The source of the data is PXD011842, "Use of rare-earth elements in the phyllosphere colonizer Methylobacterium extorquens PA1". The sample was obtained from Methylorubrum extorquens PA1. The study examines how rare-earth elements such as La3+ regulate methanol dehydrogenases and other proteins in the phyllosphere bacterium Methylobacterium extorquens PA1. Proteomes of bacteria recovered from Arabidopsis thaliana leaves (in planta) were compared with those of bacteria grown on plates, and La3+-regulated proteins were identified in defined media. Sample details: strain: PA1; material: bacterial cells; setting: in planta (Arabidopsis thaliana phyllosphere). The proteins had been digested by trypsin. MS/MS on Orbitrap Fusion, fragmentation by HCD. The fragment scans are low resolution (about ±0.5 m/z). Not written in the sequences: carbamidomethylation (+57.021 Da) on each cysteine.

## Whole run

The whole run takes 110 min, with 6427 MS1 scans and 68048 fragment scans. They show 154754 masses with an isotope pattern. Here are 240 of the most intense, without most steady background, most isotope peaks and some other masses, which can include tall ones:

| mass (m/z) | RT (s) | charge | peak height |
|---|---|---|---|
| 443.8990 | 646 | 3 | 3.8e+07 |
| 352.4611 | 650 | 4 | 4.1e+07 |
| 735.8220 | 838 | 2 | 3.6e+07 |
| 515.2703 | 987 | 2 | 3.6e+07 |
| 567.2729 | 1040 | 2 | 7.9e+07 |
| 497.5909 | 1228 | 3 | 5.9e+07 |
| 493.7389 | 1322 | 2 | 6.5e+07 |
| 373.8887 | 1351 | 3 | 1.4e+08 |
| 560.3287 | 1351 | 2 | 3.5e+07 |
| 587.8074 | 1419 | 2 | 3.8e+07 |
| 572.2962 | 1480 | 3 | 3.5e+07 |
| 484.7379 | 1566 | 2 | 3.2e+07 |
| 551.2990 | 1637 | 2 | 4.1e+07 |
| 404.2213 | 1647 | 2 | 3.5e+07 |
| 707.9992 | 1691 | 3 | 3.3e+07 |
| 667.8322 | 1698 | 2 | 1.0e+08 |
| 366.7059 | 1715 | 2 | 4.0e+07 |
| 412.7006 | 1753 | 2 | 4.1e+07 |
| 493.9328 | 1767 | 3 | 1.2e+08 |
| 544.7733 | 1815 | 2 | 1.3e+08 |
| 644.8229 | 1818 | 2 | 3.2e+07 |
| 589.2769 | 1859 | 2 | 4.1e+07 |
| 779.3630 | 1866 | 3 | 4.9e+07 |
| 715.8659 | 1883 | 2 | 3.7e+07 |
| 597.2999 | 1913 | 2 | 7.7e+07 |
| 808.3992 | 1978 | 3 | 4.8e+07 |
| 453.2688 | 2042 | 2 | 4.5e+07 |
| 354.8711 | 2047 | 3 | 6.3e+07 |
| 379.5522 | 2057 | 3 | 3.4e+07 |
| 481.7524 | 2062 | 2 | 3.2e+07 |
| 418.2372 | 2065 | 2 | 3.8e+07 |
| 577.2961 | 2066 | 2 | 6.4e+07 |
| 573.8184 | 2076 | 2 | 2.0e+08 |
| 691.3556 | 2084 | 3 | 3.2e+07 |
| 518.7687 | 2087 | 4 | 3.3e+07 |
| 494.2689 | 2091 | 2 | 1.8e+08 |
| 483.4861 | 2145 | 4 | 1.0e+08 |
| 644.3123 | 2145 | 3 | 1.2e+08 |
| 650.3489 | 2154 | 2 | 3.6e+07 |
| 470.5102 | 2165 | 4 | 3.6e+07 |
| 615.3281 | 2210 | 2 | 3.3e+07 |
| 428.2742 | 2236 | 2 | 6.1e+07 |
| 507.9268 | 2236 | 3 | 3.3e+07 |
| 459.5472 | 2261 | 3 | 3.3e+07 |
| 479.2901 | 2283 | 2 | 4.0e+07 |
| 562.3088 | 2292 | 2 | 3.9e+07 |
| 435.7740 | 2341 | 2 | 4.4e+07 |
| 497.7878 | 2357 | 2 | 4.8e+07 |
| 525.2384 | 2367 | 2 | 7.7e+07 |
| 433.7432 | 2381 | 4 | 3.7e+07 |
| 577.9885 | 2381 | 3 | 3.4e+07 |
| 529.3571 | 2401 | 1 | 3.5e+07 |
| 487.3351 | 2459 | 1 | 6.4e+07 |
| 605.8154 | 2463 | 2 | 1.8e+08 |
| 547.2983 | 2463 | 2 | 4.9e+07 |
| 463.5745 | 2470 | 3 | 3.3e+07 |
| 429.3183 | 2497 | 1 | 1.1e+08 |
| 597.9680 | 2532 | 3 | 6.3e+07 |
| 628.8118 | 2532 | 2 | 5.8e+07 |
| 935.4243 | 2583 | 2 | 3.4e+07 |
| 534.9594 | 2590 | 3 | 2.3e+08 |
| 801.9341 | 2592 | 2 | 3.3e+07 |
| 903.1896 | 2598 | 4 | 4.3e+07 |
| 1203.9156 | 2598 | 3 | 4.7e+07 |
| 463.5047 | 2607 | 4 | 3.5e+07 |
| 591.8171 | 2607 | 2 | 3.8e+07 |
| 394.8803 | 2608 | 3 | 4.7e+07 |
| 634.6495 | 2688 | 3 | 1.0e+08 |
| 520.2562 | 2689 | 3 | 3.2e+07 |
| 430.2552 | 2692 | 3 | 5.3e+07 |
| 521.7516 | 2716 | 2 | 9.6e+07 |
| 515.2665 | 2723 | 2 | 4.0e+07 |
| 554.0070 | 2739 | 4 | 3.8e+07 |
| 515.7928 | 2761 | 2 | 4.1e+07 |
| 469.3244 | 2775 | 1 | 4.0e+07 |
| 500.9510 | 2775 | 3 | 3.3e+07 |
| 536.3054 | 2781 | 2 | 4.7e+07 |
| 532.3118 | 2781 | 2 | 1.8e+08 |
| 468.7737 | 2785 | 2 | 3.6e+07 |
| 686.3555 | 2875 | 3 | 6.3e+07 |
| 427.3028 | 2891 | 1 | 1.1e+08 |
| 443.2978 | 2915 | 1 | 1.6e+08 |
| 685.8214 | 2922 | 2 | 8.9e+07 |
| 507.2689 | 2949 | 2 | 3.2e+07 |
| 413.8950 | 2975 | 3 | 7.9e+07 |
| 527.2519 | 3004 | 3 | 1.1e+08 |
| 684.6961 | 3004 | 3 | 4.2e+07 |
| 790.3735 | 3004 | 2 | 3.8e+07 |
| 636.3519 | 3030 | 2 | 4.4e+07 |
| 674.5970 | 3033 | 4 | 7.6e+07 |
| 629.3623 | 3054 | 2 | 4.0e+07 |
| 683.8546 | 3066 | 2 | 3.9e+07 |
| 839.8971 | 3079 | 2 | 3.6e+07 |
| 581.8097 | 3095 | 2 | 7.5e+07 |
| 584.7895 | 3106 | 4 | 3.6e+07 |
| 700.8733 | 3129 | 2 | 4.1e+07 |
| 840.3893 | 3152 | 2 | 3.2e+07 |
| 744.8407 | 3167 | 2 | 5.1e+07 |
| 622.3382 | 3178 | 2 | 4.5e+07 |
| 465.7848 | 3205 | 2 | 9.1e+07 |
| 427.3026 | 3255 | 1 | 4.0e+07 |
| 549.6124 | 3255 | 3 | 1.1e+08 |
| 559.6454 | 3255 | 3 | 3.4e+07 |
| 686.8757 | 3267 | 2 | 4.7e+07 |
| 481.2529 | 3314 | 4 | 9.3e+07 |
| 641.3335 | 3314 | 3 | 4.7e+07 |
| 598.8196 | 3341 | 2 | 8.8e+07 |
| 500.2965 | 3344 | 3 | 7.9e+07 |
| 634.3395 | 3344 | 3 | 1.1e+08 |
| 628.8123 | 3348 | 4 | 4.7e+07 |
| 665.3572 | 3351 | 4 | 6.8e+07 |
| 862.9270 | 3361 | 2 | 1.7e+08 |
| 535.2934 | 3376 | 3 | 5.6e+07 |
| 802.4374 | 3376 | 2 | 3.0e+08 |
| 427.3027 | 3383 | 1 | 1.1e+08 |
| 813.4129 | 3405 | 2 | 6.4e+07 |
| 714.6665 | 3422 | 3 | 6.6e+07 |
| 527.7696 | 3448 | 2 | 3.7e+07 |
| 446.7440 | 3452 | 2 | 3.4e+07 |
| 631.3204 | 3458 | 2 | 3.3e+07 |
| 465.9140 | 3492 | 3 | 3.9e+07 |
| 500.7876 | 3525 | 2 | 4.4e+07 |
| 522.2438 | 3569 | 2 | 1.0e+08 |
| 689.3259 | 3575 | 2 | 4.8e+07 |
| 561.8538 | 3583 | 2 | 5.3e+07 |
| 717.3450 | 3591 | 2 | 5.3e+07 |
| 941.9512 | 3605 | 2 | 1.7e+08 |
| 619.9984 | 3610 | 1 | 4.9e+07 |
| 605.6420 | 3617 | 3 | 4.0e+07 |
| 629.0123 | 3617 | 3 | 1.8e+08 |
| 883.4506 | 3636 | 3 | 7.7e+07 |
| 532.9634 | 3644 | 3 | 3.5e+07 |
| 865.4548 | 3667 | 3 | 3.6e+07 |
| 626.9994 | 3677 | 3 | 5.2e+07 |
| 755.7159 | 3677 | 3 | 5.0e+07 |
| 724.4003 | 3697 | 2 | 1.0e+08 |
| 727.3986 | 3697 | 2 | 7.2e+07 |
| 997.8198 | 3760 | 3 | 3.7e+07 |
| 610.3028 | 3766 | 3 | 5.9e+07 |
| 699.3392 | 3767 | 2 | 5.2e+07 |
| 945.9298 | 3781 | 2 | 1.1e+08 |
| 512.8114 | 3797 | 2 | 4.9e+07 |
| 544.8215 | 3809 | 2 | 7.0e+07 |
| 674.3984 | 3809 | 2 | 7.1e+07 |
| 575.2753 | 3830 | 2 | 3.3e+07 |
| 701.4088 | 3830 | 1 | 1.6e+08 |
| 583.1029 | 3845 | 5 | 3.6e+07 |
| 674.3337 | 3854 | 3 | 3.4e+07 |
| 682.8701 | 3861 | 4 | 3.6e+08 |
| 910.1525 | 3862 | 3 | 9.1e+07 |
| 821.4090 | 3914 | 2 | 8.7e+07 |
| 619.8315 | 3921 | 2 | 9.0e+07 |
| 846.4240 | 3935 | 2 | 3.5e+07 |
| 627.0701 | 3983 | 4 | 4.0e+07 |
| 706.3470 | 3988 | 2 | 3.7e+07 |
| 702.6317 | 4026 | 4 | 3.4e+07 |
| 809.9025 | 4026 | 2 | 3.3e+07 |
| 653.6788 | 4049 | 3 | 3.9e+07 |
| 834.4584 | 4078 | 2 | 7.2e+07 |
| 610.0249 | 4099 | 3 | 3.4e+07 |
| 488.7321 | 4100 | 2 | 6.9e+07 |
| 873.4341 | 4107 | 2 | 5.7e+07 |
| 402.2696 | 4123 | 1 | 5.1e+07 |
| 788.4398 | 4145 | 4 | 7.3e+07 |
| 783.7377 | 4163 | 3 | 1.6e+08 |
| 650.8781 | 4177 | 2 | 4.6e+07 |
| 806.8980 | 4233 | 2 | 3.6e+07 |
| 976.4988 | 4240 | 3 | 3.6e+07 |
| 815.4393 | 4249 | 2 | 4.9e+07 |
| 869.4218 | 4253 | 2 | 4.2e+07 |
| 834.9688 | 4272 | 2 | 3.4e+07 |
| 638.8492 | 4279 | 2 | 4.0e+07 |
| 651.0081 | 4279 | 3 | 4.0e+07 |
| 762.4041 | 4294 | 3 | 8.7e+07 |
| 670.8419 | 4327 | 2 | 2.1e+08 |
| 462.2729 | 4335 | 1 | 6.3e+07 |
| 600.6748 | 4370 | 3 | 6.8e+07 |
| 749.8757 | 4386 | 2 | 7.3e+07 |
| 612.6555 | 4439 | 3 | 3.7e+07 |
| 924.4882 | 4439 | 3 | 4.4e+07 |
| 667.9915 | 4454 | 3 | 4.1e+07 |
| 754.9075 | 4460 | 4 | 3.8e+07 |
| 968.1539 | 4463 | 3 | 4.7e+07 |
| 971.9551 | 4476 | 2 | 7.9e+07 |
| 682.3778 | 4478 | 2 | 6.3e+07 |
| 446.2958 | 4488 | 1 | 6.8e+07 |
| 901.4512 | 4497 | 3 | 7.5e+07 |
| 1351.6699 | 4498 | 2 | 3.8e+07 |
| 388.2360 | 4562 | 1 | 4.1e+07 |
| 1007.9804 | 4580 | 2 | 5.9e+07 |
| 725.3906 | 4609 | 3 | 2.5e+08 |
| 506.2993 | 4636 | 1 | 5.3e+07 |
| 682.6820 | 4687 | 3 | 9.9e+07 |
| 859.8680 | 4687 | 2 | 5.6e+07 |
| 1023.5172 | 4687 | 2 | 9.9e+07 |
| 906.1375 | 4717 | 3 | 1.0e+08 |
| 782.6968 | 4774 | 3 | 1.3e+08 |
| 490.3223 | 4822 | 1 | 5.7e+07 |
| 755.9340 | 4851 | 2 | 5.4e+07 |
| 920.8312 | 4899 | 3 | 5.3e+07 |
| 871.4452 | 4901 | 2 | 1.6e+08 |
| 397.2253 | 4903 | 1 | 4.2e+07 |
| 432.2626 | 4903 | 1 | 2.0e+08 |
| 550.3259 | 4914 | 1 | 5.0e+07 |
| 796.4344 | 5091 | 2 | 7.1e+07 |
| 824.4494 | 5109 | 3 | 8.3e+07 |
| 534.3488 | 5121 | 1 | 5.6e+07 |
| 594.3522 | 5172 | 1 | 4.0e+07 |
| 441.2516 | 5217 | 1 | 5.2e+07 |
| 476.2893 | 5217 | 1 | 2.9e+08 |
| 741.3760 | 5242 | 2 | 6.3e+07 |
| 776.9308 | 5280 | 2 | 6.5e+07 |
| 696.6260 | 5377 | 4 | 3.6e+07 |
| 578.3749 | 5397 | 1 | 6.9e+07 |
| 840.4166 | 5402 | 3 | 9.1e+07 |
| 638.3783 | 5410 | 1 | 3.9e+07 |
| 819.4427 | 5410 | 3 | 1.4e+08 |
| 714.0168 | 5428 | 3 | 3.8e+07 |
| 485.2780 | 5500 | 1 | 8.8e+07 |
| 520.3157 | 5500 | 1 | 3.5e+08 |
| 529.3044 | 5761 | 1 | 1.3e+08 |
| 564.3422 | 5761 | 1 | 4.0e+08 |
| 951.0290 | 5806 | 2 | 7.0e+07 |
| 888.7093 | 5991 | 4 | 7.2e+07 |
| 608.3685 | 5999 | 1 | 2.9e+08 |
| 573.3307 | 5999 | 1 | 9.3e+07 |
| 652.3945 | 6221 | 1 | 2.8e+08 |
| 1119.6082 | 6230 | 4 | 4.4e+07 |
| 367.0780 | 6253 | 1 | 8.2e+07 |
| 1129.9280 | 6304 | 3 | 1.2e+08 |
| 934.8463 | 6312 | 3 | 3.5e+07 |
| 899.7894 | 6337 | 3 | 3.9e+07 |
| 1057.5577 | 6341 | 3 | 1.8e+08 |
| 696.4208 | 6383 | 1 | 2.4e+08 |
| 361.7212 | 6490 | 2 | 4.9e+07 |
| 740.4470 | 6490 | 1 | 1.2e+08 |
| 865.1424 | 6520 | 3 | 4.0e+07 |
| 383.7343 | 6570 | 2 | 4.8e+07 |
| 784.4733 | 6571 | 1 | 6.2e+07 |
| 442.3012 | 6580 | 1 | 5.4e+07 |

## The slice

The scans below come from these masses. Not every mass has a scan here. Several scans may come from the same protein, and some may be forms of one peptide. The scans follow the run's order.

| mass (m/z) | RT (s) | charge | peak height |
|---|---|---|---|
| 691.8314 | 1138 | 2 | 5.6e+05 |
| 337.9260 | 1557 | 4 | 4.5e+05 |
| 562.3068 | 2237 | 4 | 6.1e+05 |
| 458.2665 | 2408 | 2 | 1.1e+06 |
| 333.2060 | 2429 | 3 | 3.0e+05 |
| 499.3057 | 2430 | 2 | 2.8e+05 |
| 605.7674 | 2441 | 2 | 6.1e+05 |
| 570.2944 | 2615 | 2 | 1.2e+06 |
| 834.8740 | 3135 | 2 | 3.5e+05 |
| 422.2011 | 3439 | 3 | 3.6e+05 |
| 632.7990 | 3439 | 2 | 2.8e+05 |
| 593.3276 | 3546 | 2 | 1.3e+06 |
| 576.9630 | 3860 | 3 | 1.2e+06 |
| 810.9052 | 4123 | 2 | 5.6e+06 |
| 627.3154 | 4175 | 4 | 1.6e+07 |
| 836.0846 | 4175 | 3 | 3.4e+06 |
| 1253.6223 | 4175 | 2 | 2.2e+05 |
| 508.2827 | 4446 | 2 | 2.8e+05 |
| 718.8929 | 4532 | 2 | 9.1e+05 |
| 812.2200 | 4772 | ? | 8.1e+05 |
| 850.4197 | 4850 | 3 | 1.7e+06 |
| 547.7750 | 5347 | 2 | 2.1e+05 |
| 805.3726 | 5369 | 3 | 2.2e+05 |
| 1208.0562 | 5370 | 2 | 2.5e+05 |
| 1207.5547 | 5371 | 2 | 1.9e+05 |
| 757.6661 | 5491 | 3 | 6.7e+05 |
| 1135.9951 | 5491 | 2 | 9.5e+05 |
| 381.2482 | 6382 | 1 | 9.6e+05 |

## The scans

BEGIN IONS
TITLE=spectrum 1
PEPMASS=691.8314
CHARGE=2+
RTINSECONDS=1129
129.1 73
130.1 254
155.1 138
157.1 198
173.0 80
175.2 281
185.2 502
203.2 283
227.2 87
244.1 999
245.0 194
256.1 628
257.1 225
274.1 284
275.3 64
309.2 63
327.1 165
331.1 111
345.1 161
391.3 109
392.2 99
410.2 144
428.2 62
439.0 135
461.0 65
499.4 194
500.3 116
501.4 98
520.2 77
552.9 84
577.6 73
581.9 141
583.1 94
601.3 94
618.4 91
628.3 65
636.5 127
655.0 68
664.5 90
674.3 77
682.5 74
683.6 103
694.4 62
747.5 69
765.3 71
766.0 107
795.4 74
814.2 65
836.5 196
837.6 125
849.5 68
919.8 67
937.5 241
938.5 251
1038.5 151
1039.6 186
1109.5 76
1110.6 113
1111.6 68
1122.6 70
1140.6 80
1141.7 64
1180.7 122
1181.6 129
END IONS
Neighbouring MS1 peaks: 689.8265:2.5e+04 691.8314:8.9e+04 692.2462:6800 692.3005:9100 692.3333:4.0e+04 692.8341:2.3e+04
Matched peaks: 244.1 [y3+], 331.1 [y4+], 499.4 [y6+], 636.5 [y7+], 765.3 [y8+], 836.5 [y9+], 937.5 [y10+], 1038.5 [y11+], 1109.5 [y12+], 1180.7 [y13+], 203.2 [b2+], 274.1 [b3+], 345.1 [b4+], 618.4 [b7+], 129.1 [y2-H2O+], 185.2 [b2-H2O+], 256.1 [b3-H2O+], 327.1 [b4-H2O+], 428.2 [b5-H2O+], 1122.6 [b12-NH3+], 175.2 [a2+], 837.6 [y9+ iso1]
Likeliest peptide: TTAATTAEHPASPGA
Estimated confidence: 0.90

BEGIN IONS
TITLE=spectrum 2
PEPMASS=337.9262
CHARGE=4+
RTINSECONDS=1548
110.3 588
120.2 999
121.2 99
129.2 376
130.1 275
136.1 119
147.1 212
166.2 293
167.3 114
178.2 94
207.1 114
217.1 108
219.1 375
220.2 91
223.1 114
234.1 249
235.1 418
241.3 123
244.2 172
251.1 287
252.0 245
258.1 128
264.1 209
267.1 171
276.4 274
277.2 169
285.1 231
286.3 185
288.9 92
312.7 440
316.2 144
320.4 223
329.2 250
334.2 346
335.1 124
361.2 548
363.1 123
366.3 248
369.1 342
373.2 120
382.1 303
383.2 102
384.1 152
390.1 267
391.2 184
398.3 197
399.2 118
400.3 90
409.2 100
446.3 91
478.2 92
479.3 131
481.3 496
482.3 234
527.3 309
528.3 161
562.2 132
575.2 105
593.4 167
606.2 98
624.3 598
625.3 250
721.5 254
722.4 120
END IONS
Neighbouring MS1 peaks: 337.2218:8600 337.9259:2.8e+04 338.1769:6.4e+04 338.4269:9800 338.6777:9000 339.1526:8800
Matched peaks: 147.1 [y1+], 390.1 [y3+], 527.3 [y4+], 624.3 [y5+], 312.7 [y5++], 721.5 [y6+], 361.2 [y6++], 369.1 [y9+++], 382.1 [b3+], 129.2 [y1-H2O+], 110.3 [Imm-H], 120.2 [Imm-F], 383.2 [b3+ iso1], 625.3 [y5+ iso1], 722.4 [y6+ iso1]
Likeliest peptide: MIHFVPPHNEK
Estimated confidence: 0.98

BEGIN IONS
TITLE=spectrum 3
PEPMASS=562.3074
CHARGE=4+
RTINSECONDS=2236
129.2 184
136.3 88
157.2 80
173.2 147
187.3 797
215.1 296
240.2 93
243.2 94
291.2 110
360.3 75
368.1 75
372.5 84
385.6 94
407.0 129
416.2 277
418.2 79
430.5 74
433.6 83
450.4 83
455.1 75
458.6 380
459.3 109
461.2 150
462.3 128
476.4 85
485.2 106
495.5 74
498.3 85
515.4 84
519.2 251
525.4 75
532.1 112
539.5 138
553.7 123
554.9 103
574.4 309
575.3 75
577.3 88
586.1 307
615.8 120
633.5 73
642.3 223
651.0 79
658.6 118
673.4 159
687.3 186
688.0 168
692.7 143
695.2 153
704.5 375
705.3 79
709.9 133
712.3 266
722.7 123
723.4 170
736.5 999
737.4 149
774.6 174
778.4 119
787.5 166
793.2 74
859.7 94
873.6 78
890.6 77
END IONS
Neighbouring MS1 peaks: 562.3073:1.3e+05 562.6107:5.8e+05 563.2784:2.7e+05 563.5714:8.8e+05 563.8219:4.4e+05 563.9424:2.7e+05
Matched peaks: 291.2 [y3+], 461.2 [y5+], 574.4 [y6+], 673.4 [y7+], 774.6 [y8+], 873.6 [y9+], 187.3 [b2+], 485.2 [b5+], 243.2 [b5++], 360.3 [b7++], 687.3 [b13++], 458.6 [b13+++], 787.5 [b15++], 525.4 [b15+++], 129.2 [y1-H2O+], 368.1 [b4-H2O+], 575.3 [y6+ iso1]
Likeliest peptide: ADKAVPHFHNQAGVTVIAVGSK
Estimated confidence: 0.99

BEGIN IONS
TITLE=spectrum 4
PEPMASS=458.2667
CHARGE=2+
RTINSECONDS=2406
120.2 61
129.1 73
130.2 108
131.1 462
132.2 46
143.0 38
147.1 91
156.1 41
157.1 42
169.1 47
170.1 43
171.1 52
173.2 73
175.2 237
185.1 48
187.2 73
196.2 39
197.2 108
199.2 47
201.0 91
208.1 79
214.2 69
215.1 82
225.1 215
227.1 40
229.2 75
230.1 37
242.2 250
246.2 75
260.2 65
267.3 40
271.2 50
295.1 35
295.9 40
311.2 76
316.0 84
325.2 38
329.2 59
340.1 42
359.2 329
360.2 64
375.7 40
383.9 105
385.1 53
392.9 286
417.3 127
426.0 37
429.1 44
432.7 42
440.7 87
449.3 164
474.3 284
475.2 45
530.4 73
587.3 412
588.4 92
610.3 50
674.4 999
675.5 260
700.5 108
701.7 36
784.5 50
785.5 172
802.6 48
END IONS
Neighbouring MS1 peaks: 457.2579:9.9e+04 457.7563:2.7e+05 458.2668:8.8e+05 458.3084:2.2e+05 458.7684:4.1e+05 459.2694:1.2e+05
Matched peaks: 175.2 [y1+], 246.2 [y2+], 359.2 [y3+], 474.3 [y4+], 587.3 [y5+], 674.4 [y6+], 242.2 [b2+], 329.2 [b3+], 157.1 [y1-H2O+], 785.5 [y7-NH3+], 392.9 [y7-H2O++], 225.1 [b2-NH3+], 311.2 [b3-H2O+], 214.2 [a2+], 449.3 [p-H2O++], 360.2 [y3+ iso1], 475.2 [y4+ iso1], 588.4 [y5+ iso1], 675.5 [y6+ iso1]
Likeliest peptide: LQSLDIAR
Estimated confidence: 0.99

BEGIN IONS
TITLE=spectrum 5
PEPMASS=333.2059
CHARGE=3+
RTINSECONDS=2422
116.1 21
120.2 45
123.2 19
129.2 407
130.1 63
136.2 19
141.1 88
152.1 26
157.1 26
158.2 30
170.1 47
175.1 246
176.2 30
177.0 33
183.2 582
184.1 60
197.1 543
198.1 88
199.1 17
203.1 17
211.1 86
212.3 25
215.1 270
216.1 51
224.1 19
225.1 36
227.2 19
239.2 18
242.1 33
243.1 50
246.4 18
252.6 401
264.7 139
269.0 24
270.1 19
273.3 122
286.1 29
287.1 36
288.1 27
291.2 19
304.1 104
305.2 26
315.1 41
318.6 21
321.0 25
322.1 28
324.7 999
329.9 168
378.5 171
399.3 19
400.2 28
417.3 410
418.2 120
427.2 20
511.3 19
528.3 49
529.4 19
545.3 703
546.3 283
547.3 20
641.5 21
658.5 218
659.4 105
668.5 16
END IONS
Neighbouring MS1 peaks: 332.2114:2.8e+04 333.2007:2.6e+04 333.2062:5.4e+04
Matched peaks: 175.1 [y1+], 304.1 [y2+], 417.3 [y3+], 545.3 [y4+], 273.3 [y4++], 658.5 [y5+], 329.9 [y5++], 378.5 [y6++], 252.6 [y6+++], 243.1 [b2+], 157.1 [y1-H2O+], 286.1 [y2-H2O+], 400.2 [y3-NH3+], 528.3 [y4-NH3+], 225.1 [b2-H2O+], 215.1 [a2+], 418.2 [y3+ iso1], 529.4 [y4-NH3+ iso1], 546.3 [y4+ iso1], 659.4 [y5+ iso1]
Likeliest peptide: ELPIKLER
Estimated confidence: 0.99

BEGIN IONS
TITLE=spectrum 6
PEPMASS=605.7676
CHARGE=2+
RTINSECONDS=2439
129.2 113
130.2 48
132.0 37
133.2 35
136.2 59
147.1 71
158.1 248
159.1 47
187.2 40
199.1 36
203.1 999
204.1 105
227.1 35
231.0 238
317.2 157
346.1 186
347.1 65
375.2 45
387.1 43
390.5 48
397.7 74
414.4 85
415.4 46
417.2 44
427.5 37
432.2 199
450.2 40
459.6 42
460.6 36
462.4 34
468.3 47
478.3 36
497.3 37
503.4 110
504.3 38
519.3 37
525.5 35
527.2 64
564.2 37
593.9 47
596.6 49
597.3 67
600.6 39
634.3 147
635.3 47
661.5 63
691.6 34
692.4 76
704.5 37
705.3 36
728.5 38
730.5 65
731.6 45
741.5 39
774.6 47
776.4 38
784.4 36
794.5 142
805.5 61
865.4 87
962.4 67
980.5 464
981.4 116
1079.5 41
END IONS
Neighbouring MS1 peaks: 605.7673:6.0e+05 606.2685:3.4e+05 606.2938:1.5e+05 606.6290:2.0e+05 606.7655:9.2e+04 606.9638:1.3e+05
Matched peaks: 147.1 [y1+], 317.2 [y3+], 432.2 [y4+], 503.4 [y5+], 634.3 [y6+], 794.5 [y7+], 397.7 [y7++], 865.4 [y8+], 980.5 [y9+], 1079.5 [y10+], 231.0 [b2+], 346.1 [b3+], 417.2 [b4+], 129.2 [y1-H2O+], 776.4 [y7-H2O+], 962.4 [y9-H2O+], 203.1 [a2+], 504.3 [y5+ iso1], 635.3 [y6+ iso1], 981.4 [y9+ iso1]
Likeliest peptide: MVDACMAN[Deamidated]GIK
Estimated confidence: 0.95

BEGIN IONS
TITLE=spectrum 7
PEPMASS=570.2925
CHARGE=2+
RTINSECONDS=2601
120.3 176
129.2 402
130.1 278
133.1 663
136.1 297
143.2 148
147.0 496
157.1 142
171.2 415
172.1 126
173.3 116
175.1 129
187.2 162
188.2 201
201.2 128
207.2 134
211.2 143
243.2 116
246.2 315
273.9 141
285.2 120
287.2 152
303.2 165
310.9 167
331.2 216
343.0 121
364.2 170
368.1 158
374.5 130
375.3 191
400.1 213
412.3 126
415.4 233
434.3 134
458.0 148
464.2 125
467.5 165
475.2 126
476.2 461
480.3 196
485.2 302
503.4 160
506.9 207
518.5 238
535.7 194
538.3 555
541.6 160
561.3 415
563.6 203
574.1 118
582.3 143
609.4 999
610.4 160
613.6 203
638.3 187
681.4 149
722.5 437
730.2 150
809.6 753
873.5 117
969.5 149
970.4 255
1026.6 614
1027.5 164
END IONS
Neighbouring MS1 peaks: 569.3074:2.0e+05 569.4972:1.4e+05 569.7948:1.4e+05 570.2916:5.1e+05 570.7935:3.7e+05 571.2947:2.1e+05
Matched peaks: 147.0 [y1+], 246.2 [y2+], 375.3 [y3+], 538.3 [y4+], 609.4 [y5+], 722.5 [y6+], 809.6 [y7+], 969.5 [y8+], 485.2 [y8++], 1026.6 [y9+], 171.2 [b2+], 331.2 [b3+], 129.2 [y1-H2O+], 143.2 [a2+], 303.2 [a3+], 561.3 [p-H2O++], 136.1 [Imm-Y], 610.4 [y5+ iso1], 1027.5 [y9+ iso1]
Likeliest peptide: LGCSLAYEVK
Estimated confidence: 0.99

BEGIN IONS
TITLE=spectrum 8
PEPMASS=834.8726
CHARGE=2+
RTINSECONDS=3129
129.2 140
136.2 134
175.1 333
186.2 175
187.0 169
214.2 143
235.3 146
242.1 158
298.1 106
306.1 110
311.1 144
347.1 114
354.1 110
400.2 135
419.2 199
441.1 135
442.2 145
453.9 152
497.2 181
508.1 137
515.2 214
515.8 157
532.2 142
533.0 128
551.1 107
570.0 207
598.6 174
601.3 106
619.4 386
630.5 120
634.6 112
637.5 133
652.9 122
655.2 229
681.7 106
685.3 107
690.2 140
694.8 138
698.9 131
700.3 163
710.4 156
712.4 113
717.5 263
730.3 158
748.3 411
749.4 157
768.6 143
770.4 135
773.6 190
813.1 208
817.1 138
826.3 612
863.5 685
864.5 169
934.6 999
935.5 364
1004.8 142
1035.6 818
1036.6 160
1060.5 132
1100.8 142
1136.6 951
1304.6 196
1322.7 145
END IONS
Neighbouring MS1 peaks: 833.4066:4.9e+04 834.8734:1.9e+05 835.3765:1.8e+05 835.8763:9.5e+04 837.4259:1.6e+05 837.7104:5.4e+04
Matched peaks: 175.1 [y1+], 306.1 [y2+], 419.2 [y3+], 532.2 [y4+], 619.4 [y5+], 748.3 [y6+], 863.5 [y7+], 934.6 [y8+], 1035.6 [y9+], 1136.6 [y10+], 1322.7 [y12+], 347.1 [b4+], 601.3 [y5-H2O+], 730.3 [y6-H2O+], 1304.6 [y12-H2O+], 214.2 [b3-H2O+], 515.2 [b6-H2O+ or y4-NH3+], 826.3 [p-H2O++], 749.4 [y6+ iso1], 864.5 [y7+ iso1], 935.5 [y8+ iso1], 1036.6 [y9+ iso1]
Likeliest peptide: GSSDGETTADESLLMR
Estimated confidence: 0.99

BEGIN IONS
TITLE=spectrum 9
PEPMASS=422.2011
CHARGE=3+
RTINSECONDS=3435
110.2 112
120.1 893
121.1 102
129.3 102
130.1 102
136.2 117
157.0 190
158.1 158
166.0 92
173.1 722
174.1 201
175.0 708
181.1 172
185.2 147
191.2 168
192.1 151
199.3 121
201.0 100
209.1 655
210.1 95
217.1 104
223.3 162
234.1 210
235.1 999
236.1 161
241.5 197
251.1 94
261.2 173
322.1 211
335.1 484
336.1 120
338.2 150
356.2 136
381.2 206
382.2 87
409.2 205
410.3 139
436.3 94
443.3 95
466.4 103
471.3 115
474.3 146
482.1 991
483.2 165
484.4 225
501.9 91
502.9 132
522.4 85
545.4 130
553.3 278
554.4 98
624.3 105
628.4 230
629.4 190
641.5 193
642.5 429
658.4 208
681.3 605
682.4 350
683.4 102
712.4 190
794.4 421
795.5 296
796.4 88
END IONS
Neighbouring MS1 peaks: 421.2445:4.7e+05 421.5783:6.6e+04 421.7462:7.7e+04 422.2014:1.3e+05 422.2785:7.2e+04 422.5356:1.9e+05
Matched peaks: 175.0 [y1+], 335.1 [y2+], 482.1 [y3+], 553.3 [y4+], 624.3 [y5+], 681.3 [y6+], 794.4 [y7+], 501.9 [y9++], 471.3 [b4+], 712.4 [b7+], 235.1 [a2+], 110.2 [Imm-H], 120.1 [Imm-F], 483.2 [y3+ iso1], 554.4 [y4+ iso1], 682.4 [y6+ iso1]
Likeliest peptide: DFAHLGAAFCR
Estimated confidence: 0.99

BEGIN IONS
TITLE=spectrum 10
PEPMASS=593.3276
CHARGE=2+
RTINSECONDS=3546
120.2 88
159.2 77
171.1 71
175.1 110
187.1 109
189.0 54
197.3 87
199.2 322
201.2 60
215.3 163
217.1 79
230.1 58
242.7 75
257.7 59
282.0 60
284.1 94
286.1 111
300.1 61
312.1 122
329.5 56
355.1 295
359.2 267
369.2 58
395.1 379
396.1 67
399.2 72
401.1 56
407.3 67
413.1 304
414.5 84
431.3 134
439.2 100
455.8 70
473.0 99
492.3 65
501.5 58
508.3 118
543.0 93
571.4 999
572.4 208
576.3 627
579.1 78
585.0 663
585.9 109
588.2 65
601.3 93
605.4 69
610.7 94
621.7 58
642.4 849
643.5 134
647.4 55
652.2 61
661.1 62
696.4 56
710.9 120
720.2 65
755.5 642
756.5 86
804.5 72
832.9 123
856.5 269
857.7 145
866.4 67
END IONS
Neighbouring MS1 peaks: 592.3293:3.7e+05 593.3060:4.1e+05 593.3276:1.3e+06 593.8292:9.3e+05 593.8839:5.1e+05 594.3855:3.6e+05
Matched peaks: 175.1 [y1+], 359.2 [y3+], 571.4 [y5+], 642.4 [y6+], 755.5 [y7+], 856.5 [y8+], 217.1 [b2+], 431.3 [b4+], 199.2 [b2-H2O+], 312.1 [b3-H2O+], 189.0 [a2+], 572.4 [y5+ iso1], 643.5 [y6+ iso1], 756.5 [y7+ iso1]
Likeliest peptide: ESLTLAPDLAR
Estimated confidence: 0.99

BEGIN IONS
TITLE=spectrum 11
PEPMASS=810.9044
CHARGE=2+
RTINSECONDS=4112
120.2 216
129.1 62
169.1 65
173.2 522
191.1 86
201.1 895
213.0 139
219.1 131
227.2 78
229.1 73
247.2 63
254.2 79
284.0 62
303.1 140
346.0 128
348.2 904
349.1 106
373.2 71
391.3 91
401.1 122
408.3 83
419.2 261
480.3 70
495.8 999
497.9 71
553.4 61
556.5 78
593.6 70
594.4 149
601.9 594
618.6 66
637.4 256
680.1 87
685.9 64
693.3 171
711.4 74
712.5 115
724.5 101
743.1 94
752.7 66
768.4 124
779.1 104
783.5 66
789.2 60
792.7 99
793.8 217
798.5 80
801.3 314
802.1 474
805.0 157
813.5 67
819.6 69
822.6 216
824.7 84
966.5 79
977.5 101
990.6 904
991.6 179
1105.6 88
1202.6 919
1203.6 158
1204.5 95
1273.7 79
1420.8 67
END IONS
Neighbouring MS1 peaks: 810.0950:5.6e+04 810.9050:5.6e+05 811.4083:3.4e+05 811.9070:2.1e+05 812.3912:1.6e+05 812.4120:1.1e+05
Matched peaks: 480.3 [y4+], 594.4 [y5+], 693.3 [y6+], 822.6 [y7+], 990.6 [y9+], 495.8 [y9++], 1105.6 [y10+], 553.4 [y10++], 1202.6 [y11+], 601.9 [y11++], 1273.7 [y12+], 637.4 [y12++], 1420.8 [y13+], 201.1 [b2+], 348.2 [b3+], 419.2 [b4+], 401.1 [b4-H2O+], 173.2 [a2+], 391.3 [a4+], 802.1 [p-H2O++], 120.2 [Imm-F], 991.6 [y9+ iso1], 1203.6 [y11+ iso1]
Likeliest peptide: TVFAPDPAEVNFASR
Estimated confidence: 0.99

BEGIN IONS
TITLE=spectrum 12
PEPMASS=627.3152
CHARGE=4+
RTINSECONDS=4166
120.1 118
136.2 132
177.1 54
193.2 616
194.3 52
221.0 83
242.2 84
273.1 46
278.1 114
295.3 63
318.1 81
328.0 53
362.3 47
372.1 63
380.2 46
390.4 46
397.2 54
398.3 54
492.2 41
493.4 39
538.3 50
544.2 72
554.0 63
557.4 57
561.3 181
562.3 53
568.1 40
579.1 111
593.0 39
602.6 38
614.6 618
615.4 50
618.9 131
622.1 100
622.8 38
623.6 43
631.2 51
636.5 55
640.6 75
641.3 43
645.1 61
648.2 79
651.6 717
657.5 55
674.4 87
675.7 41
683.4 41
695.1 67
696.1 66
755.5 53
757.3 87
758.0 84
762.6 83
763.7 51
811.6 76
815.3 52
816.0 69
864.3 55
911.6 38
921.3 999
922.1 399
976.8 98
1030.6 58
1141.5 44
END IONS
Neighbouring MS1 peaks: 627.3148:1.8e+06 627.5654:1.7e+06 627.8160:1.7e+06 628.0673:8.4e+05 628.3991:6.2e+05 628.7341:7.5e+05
Matched peaks: 561.3 [y5+], 674.4 [y6+], 579.1 [y10++], 636.5 [y11++], 757.3 [y14++], 921.3 [y17++], 614.6 [y17+++], 221.0 [b2+], 278.1 [b3+], 538.3 [b5+], 544.2 [y5-NH3+], 193.2 [a2+], 120.1 [Imm-F], 136.2 [Imm-Y], 562.3 [y5+ iso1]
Likeliest peptide: GYGFIQPDDGGKDVFVHISAVER
Estimated confidence: 0.99

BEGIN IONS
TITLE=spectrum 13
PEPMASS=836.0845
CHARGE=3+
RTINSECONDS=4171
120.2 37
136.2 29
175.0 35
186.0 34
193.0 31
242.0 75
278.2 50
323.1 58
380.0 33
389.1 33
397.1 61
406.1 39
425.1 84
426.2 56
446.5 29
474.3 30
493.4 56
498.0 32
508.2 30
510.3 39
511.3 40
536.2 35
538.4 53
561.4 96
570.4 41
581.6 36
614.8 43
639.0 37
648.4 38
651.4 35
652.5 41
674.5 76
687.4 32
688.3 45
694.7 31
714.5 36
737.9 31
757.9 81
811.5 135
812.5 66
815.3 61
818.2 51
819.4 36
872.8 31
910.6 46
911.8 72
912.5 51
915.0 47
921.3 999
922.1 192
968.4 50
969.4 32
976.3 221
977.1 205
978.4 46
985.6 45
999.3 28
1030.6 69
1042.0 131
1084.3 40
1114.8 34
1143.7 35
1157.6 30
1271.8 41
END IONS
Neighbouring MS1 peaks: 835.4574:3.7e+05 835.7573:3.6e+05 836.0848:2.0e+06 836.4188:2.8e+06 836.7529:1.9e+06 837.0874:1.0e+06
The same neutral mass as scan 12, at another charge and at about the same time. Shared peaks include scan 12's b3+, b5+, y5+, y6+ and y17++.
Matched peaks: 474.3 [y4+], 561.4 [y5+], 674.5 [y6+], 811.5 [y7+], 910.6 [y8+], 1271.8 [y11+], 757.9 [y14++], 815.3 [y15++], 872.8 [y16++], 921.3 [y17++], 1042.0 [y19++], 1143.7 [y21++], 278.2 [b3+], 538.4 [b5+], 648.4 [b6-H2O+], 976.3 [y18-H2O++ or b9-NH3+], 120.2 [Imm-F], 136.2 [Imm-Y], 812.5 [y7+ iso1]
Likeliest peptide: GYGFIQPDDGGKDVFVHISAVER
Estimated confidence: 0.99

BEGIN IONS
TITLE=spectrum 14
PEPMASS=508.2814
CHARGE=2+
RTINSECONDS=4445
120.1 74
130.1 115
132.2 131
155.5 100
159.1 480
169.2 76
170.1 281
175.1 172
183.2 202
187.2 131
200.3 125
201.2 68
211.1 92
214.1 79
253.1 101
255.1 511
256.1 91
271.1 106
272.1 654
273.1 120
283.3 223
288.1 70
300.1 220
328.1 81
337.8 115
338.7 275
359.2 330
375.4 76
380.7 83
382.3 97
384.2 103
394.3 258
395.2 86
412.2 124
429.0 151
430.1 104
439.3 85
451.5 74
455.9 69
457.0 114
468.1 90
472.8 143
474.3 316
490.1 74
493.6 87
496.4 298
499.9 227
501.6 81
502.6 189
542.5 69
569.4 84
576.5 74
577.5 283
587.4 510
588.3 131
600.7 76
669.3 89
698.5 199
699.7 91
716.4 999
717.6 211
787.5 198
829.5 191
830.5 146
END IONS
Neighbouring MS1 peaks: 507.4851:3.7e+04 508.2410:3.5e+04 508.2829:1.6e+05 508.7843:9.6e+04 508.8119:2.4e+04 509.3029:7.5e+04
Matched peaks: 175.1 [y1+], 288.1 [y2+], 359.2 [y3+], 474.3 [y4+], 587.4 [y5+], 716.4 [y6+], 829.5 [y7+], 300.1 [b2+], 542.5 [b4+], 569.4 [y5-H2O+], 272.1 [a2+], 588.3 [y5+ iso1], 717.6 [y6+ iso1]
Likeliest peptide: WLELDALR
Estimated confidence: 0.99

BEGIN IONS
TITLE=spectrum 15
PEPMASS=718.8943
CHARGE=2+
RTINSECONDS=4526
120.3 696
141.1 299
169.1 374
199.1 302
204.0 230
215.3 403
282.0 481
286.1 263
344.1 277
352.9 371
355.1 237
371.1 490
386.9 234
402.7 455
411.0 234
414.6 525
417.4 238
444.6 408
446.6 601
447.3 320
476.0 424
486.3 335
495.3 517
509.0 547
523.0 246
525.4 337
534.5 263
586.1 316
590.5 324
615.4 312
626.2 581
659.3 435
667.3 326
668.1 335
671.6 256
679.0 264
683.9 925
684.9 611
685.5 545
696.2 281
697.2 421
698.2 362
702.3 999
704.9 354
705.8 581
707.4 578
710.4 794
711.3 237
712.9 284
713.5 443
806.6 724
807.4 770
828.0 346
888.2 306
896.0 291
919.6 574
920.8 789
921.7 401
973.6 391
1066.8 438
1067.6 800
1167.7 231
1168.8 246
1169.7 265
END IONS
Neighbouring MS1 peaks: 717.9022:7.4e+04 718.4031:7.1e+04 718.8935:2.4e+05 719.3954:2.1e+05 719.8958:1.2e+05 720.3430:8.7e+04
Matched peaks: 659.3 [y6+], 806.6 [y7+], 919.6 [y8+], 1066.8 [y9+], 1167.7 [y10+], 169.1 [b2+], 141.1 [a2+], 710.4 [p-H2O++], 120.3 [Imm-F]
Likeliest peptide: APTTFIFNVEVAK
Estimated confidence: 0.99

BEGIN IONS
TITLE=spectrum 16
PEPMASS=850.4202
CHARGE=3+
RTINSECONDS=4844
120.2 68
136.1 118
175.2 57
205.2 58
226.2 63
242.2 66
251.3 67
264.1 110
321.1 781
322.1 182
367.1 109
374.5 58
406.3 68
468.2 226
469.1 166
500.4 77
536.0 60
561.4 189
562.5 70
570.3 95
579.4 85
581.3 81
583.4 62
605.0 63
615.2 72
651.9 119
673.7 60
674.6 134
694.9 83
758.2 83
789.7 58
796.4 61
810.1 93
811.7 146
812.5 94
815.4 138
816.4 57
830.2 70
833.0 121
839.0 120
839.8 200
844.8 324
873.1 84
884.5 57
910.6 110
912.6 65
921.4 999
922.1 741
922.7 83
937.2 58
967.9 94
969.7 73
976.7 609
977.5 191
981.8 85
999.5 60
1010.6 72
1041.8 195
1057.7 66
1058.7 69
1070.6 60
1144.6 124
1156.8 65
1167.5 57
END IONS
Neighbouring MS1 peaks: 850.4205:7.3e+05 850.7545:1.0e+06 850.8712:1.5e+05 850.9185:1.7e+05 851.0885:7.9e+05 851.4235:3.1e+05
Compared with scan 12, this peptide measures about 43.01 Da heavier. Recurring here: that scan's y5+ and y6+. Shifted by that mass: that scan's b2+ to 264.1, b3+ to 321.1, b5+ to 581.3.
Matched peaks: 175.2 [y1+], 561.4 [y5+], 674.6 [y6+], 406.3 [y7++], 910.6 [y8+], 1057.7 [y9+], 1156.8 [y10+], 815.4 [y15++], 1041.8 [y19++], 694.9 [y19+++], 264.1 [b2+], 321.1 [b3+], 468.2 [b4+], 581.3 [b5+], 811.7 [y7+ or b15-H2O++], 921.4 [b8+ or y17++], 844.8 [p-H2O+++], 120.2 [Imm-F], 136.1 [Imm-Y], 562.5 [y5+ iso1]
Likeliest peptide: [Carbamyl]-GYGFIQPDDGGKDVFVHISAVER
Estimated confidence: 0.90

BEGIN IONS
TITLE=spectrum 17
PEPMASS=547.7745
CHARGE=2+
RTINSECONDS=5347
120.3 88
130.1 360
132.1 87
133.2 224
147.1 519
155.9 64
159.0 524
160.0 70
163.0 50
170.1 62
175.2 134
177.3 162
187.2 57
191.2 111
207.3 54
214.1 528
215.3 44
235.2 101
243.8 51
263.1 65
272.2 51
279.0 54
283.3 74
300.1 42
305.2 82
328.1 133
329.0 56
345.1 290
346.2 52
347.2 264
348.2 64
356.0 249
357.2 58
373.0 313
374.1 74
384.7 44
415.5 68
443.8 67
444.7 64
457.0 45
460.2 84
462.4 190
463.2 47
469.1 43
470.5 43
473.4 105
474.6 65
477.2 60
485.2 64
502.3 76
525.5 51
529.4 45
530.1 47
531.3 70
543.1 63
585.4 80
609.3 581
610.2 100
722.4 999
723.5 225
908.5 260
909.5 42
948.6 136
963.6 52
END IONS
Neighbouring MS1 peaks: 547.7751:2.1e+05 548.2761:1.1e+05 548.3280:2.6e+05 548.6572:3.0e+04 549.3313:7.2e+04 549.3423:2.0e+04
Matched peaks: 175.2 [y1+], 347.2 [y3+], 462.4 [y4+], 609.3 [y5+], 305.2 [y5++], 722.4 [y6+], 908.5 [y7+], 373.0 [b2+], 345.1 [a2+], 120.3 [Imm-F], 374.1 [b2+ iso1], 463.2 [y4+ iso1], 610.2 [y5+ iso1], 723.5 [y6+ iso1], 909.5 [y7+ iso1]
Likeliest peptide: WWLFDATR
Estimated confidence: 0.99

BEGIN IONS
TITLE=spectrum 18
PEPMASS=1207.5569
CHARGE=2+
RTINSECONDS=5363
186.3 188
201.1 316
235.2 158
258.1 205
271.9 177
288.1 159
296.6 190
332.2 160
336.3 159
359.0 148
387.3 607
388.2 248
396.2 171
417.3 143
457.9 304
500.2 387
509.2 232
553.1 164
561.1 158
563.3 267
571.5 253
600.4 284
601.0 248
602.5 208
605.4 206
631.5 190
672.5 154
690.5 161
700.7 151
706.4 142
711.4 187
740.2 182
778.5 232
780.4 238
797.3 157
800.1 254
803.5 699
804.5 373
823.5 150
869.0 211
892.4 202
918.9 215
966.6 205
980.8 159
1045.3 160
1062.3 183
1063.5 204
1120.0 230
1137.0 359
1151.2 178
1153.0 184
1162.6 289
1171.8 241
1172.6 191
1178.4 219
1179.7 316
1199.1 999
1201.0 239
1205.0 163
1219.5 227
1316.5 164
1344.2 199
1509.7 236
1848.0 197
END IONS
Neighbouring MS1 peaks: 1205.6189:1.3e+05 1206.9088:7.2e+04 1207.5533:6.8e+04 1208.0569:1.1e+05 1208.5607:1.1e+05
Matched peaks: 288.1 [y2+], 417.3 [y3+], 605.4 [y5+], 706.4 [y6+], 803.5 [y7+], 258.1 [b3+], 387.3 [b4+], 500.2 [b5+], 571.5 [b6+], 690.5 [a7+], 804.5 [y7+ iso1]
Likeliest peptide: DAAEIAFSTPYGEMQPTGMEIR
Estimated confidence: 0.90

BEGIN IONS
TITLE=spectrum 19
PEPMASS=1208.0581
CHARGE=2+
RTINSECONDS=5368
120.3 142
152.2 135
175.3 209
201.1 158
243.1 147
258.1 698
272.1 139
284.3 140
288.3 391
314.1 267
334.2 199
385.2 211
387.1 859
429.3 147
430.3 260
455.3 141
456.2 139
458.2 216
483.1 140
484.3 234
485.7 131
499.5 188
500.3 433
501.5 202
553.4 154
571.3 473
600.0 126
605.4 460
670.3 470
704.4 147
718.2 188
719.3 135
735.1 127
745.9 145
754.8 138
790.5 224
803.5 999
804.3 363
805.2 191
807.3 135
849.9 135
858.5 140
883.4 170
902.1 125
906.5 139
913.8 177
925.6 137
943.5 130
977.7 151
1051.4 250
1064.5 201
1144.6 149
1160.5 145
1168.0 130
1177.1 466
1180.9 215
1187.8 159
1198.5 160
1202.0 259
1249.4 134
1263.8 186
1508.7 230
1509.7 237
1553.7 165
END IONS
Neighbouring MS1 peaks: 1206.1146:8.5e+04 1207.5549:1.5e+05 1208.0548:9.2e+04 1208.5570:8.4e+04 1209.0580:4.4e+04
Matched peaks: 175.3 [y1+], 288.3 [y2+], 605.4 [y5+], 803.5 [y7+], 1508.7 [y13+], 754.8 [y13++], 258.1 [b3+], 387.1 [b4+], 500.3 [b5+], 571.3 [b6+], 906.5 [b9+], 553.4 [b6-H2O+], 1198.5 [p-H2O++], 1509.7 [y13+ iso1]
Likeliest peptide: DAAEIAFSTPYGEMQPTGMEIR as its M+1 isotope
Estimated confidence: 0.99

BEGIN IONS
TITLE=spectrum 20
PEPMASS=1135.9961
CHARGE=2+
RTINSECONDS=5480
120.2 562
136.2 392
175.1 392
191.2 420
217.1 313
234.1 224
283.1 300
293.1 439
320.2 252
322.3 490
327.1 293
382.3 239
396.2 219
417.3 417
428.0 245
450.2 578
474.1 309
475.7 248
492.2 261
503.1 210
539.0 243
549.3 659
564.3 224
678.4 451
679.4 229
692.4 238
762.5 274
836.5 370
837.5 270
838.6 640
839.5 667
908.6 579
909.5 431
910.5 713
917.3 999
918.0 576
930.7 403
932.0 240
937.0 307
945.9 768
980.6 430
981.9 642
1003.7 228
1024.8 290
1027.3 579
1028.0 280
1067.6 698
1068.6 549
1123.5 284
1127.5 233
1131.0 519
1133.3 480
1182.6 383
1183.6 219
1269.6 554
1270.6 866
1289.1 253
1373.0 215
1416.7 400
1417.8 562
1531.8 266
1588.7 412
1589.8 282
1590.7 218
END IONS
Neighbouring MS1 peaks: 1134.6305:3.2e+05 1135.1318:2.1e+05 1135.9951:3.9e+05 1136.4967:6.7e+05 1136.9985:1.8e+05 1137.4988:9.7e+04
Matched peaks: 175.1 [y1+], 322.3 [y2+], 450.2 [y3+], 549.3 [y4+], 678.4 [y5+], 838.6 [y6+], 980.6 [y8+], 1067.6 [y9+], 1182.6 [y10+], 1269.6 [y11+], 1416.7 [y12+], 1531.8 [y13+], 1588.7 [y14+], 917.3 [y16++], 1027.3 [y18++], 382.3 [b3+], 191.2 [a2+], 120.2 [Imm-F], 136.2 [Imm-Y], 679.4 [y5+ iso1], 1068.6 [y9+ iso1], 1183.6 [y10+ iso1], 1589.8 [y14+ iso1]
Likeliest peptide: AFYGPFGDFSDSAACEVQFR
Estimated confidence: 0.99

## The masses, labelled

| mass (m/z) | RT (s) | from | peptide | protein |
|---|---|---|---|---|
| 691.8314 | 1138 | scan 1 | TTAATTAEHPASPGA | - |
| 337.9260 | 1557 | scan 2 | MIHFVPPHNEK | CoA ester lyase (A0A1S1NV59) |
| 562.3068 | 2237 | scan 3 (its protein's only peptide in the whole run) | ADKAVPHFHNQAGVTVIAVGSK | Zinc-finger domain-containing protein (A0A1S1P0R0) (rests on one peptide) |
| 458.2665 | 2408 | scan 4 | LQSLDIAR | Transglutaminase family protein (A0AAX3W8Z2) |
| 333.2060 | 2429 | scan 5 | ELPIKLER | CoA ester lyase (A0A1S1NV59) |
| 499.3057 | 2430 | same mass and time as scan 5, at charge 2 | ELPIKLER | CoA ester lyase (A0A1S1NV59) |
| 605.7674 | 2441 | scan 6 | MVDACMAN[Deamidated]GIK | CoA ester lyase (A0A1S1NV59) |
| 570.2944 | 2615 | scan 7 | LGCSLAYEVK | Transglutaminase family protein (A0AAX3W8Z2) |
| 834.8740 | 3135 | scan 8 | GSSDGETTADESLLMR | Transglutaminase family protein (A0AAX3W8Z2) |
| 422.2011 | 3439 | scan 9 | DFAHLGAAFCR | Transglutaminase family protein (A0AAX3W8Z2) |
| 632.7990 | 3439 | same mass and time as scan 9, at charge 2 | DFAHLGAAFCR | Transglutaminase family protein (A0AAX3W8Z2) |
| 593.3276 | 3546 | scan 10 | ESLTLAPDLAR | Transglutaminase family protein (A0AAX3W8Z2) |
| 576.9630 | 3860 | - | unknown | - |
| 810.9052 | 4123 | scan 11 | TVFAPDPAEVNFASR | CoA ester lyase (A0A1S1NV59) |
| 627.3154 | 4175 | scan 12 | GYGFIQPDDGGKDVFVHISAVER | cspA |
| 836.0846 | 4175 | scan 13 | GYGFIQPDDGGKDVFVHISAVER | cspA |
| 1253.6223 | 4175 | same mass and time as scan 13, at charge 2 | GYGFIQPDDGGKDVFVHISAVER | cspA |
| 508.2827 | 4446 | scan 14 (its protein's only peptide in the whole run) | WLELDALR | Response regulator (A0AAX3WKV3) (rests on one peptide) |
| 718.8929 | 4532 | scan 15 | APTTFIFNVEVAK | Transglutaminase family protein (A0AAX3W8Z2) |
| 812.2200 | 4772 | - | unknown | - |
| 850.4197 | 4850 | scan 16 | [Carbamyl]-GYGFIQPDDGGKDVFVHISAVER | cspA |
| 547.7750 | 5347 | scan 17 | WWLFDATR | Transglutaminase family protein (A0AAX3W8Z2) |
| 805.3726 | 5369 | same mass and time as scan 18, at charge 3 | DAAEIAFSTPYGEMQPTGMEIR | Transglutaminase family protein (A0AAX3W8Z2) |
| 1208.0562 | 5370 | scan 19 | DAAEIAFSTPYGEMQPTGMEIR as its M+1 isotope | Transglutaminase family protein (A0AAX3W8Z2) |
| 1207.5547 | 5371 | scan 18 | DAAEIAFSTPYGEMQPTGMEIR | Transglutaminase family protein (A0AAX3W8Z2) |
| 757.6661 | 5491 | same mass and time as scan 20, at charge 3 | AFYGPFGDFSDSAACEVQFR | CoA ester lyase (A0A1S1NV59) |
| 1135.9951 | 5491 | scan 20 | AFYGPFGDFSDSAACEVQFR | CoA ester lyase (A0A1S1NV59) |
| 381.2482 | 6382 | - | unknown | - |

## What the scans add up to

- Scans 2, 5, 6, 11 and 20: 5 peptides of CoA ester lyase (BK022_25435, A0A1S1NV59, Methylorubrum extorquens). These scans cover residues 21-39, 231-261 and 284-298 of its 349 residues.
- Scans 4, 7, 8, 9, 10, 15, 17, 18 and 19: 8 peptides of Transglutaminase family protein (KEC54_14760, A0AAX3W8Z2, Methylorubrum extorquens). These scans cover residues 5-46, 149-164, 170-180, 213-220 and 235-256 of its 286 residues.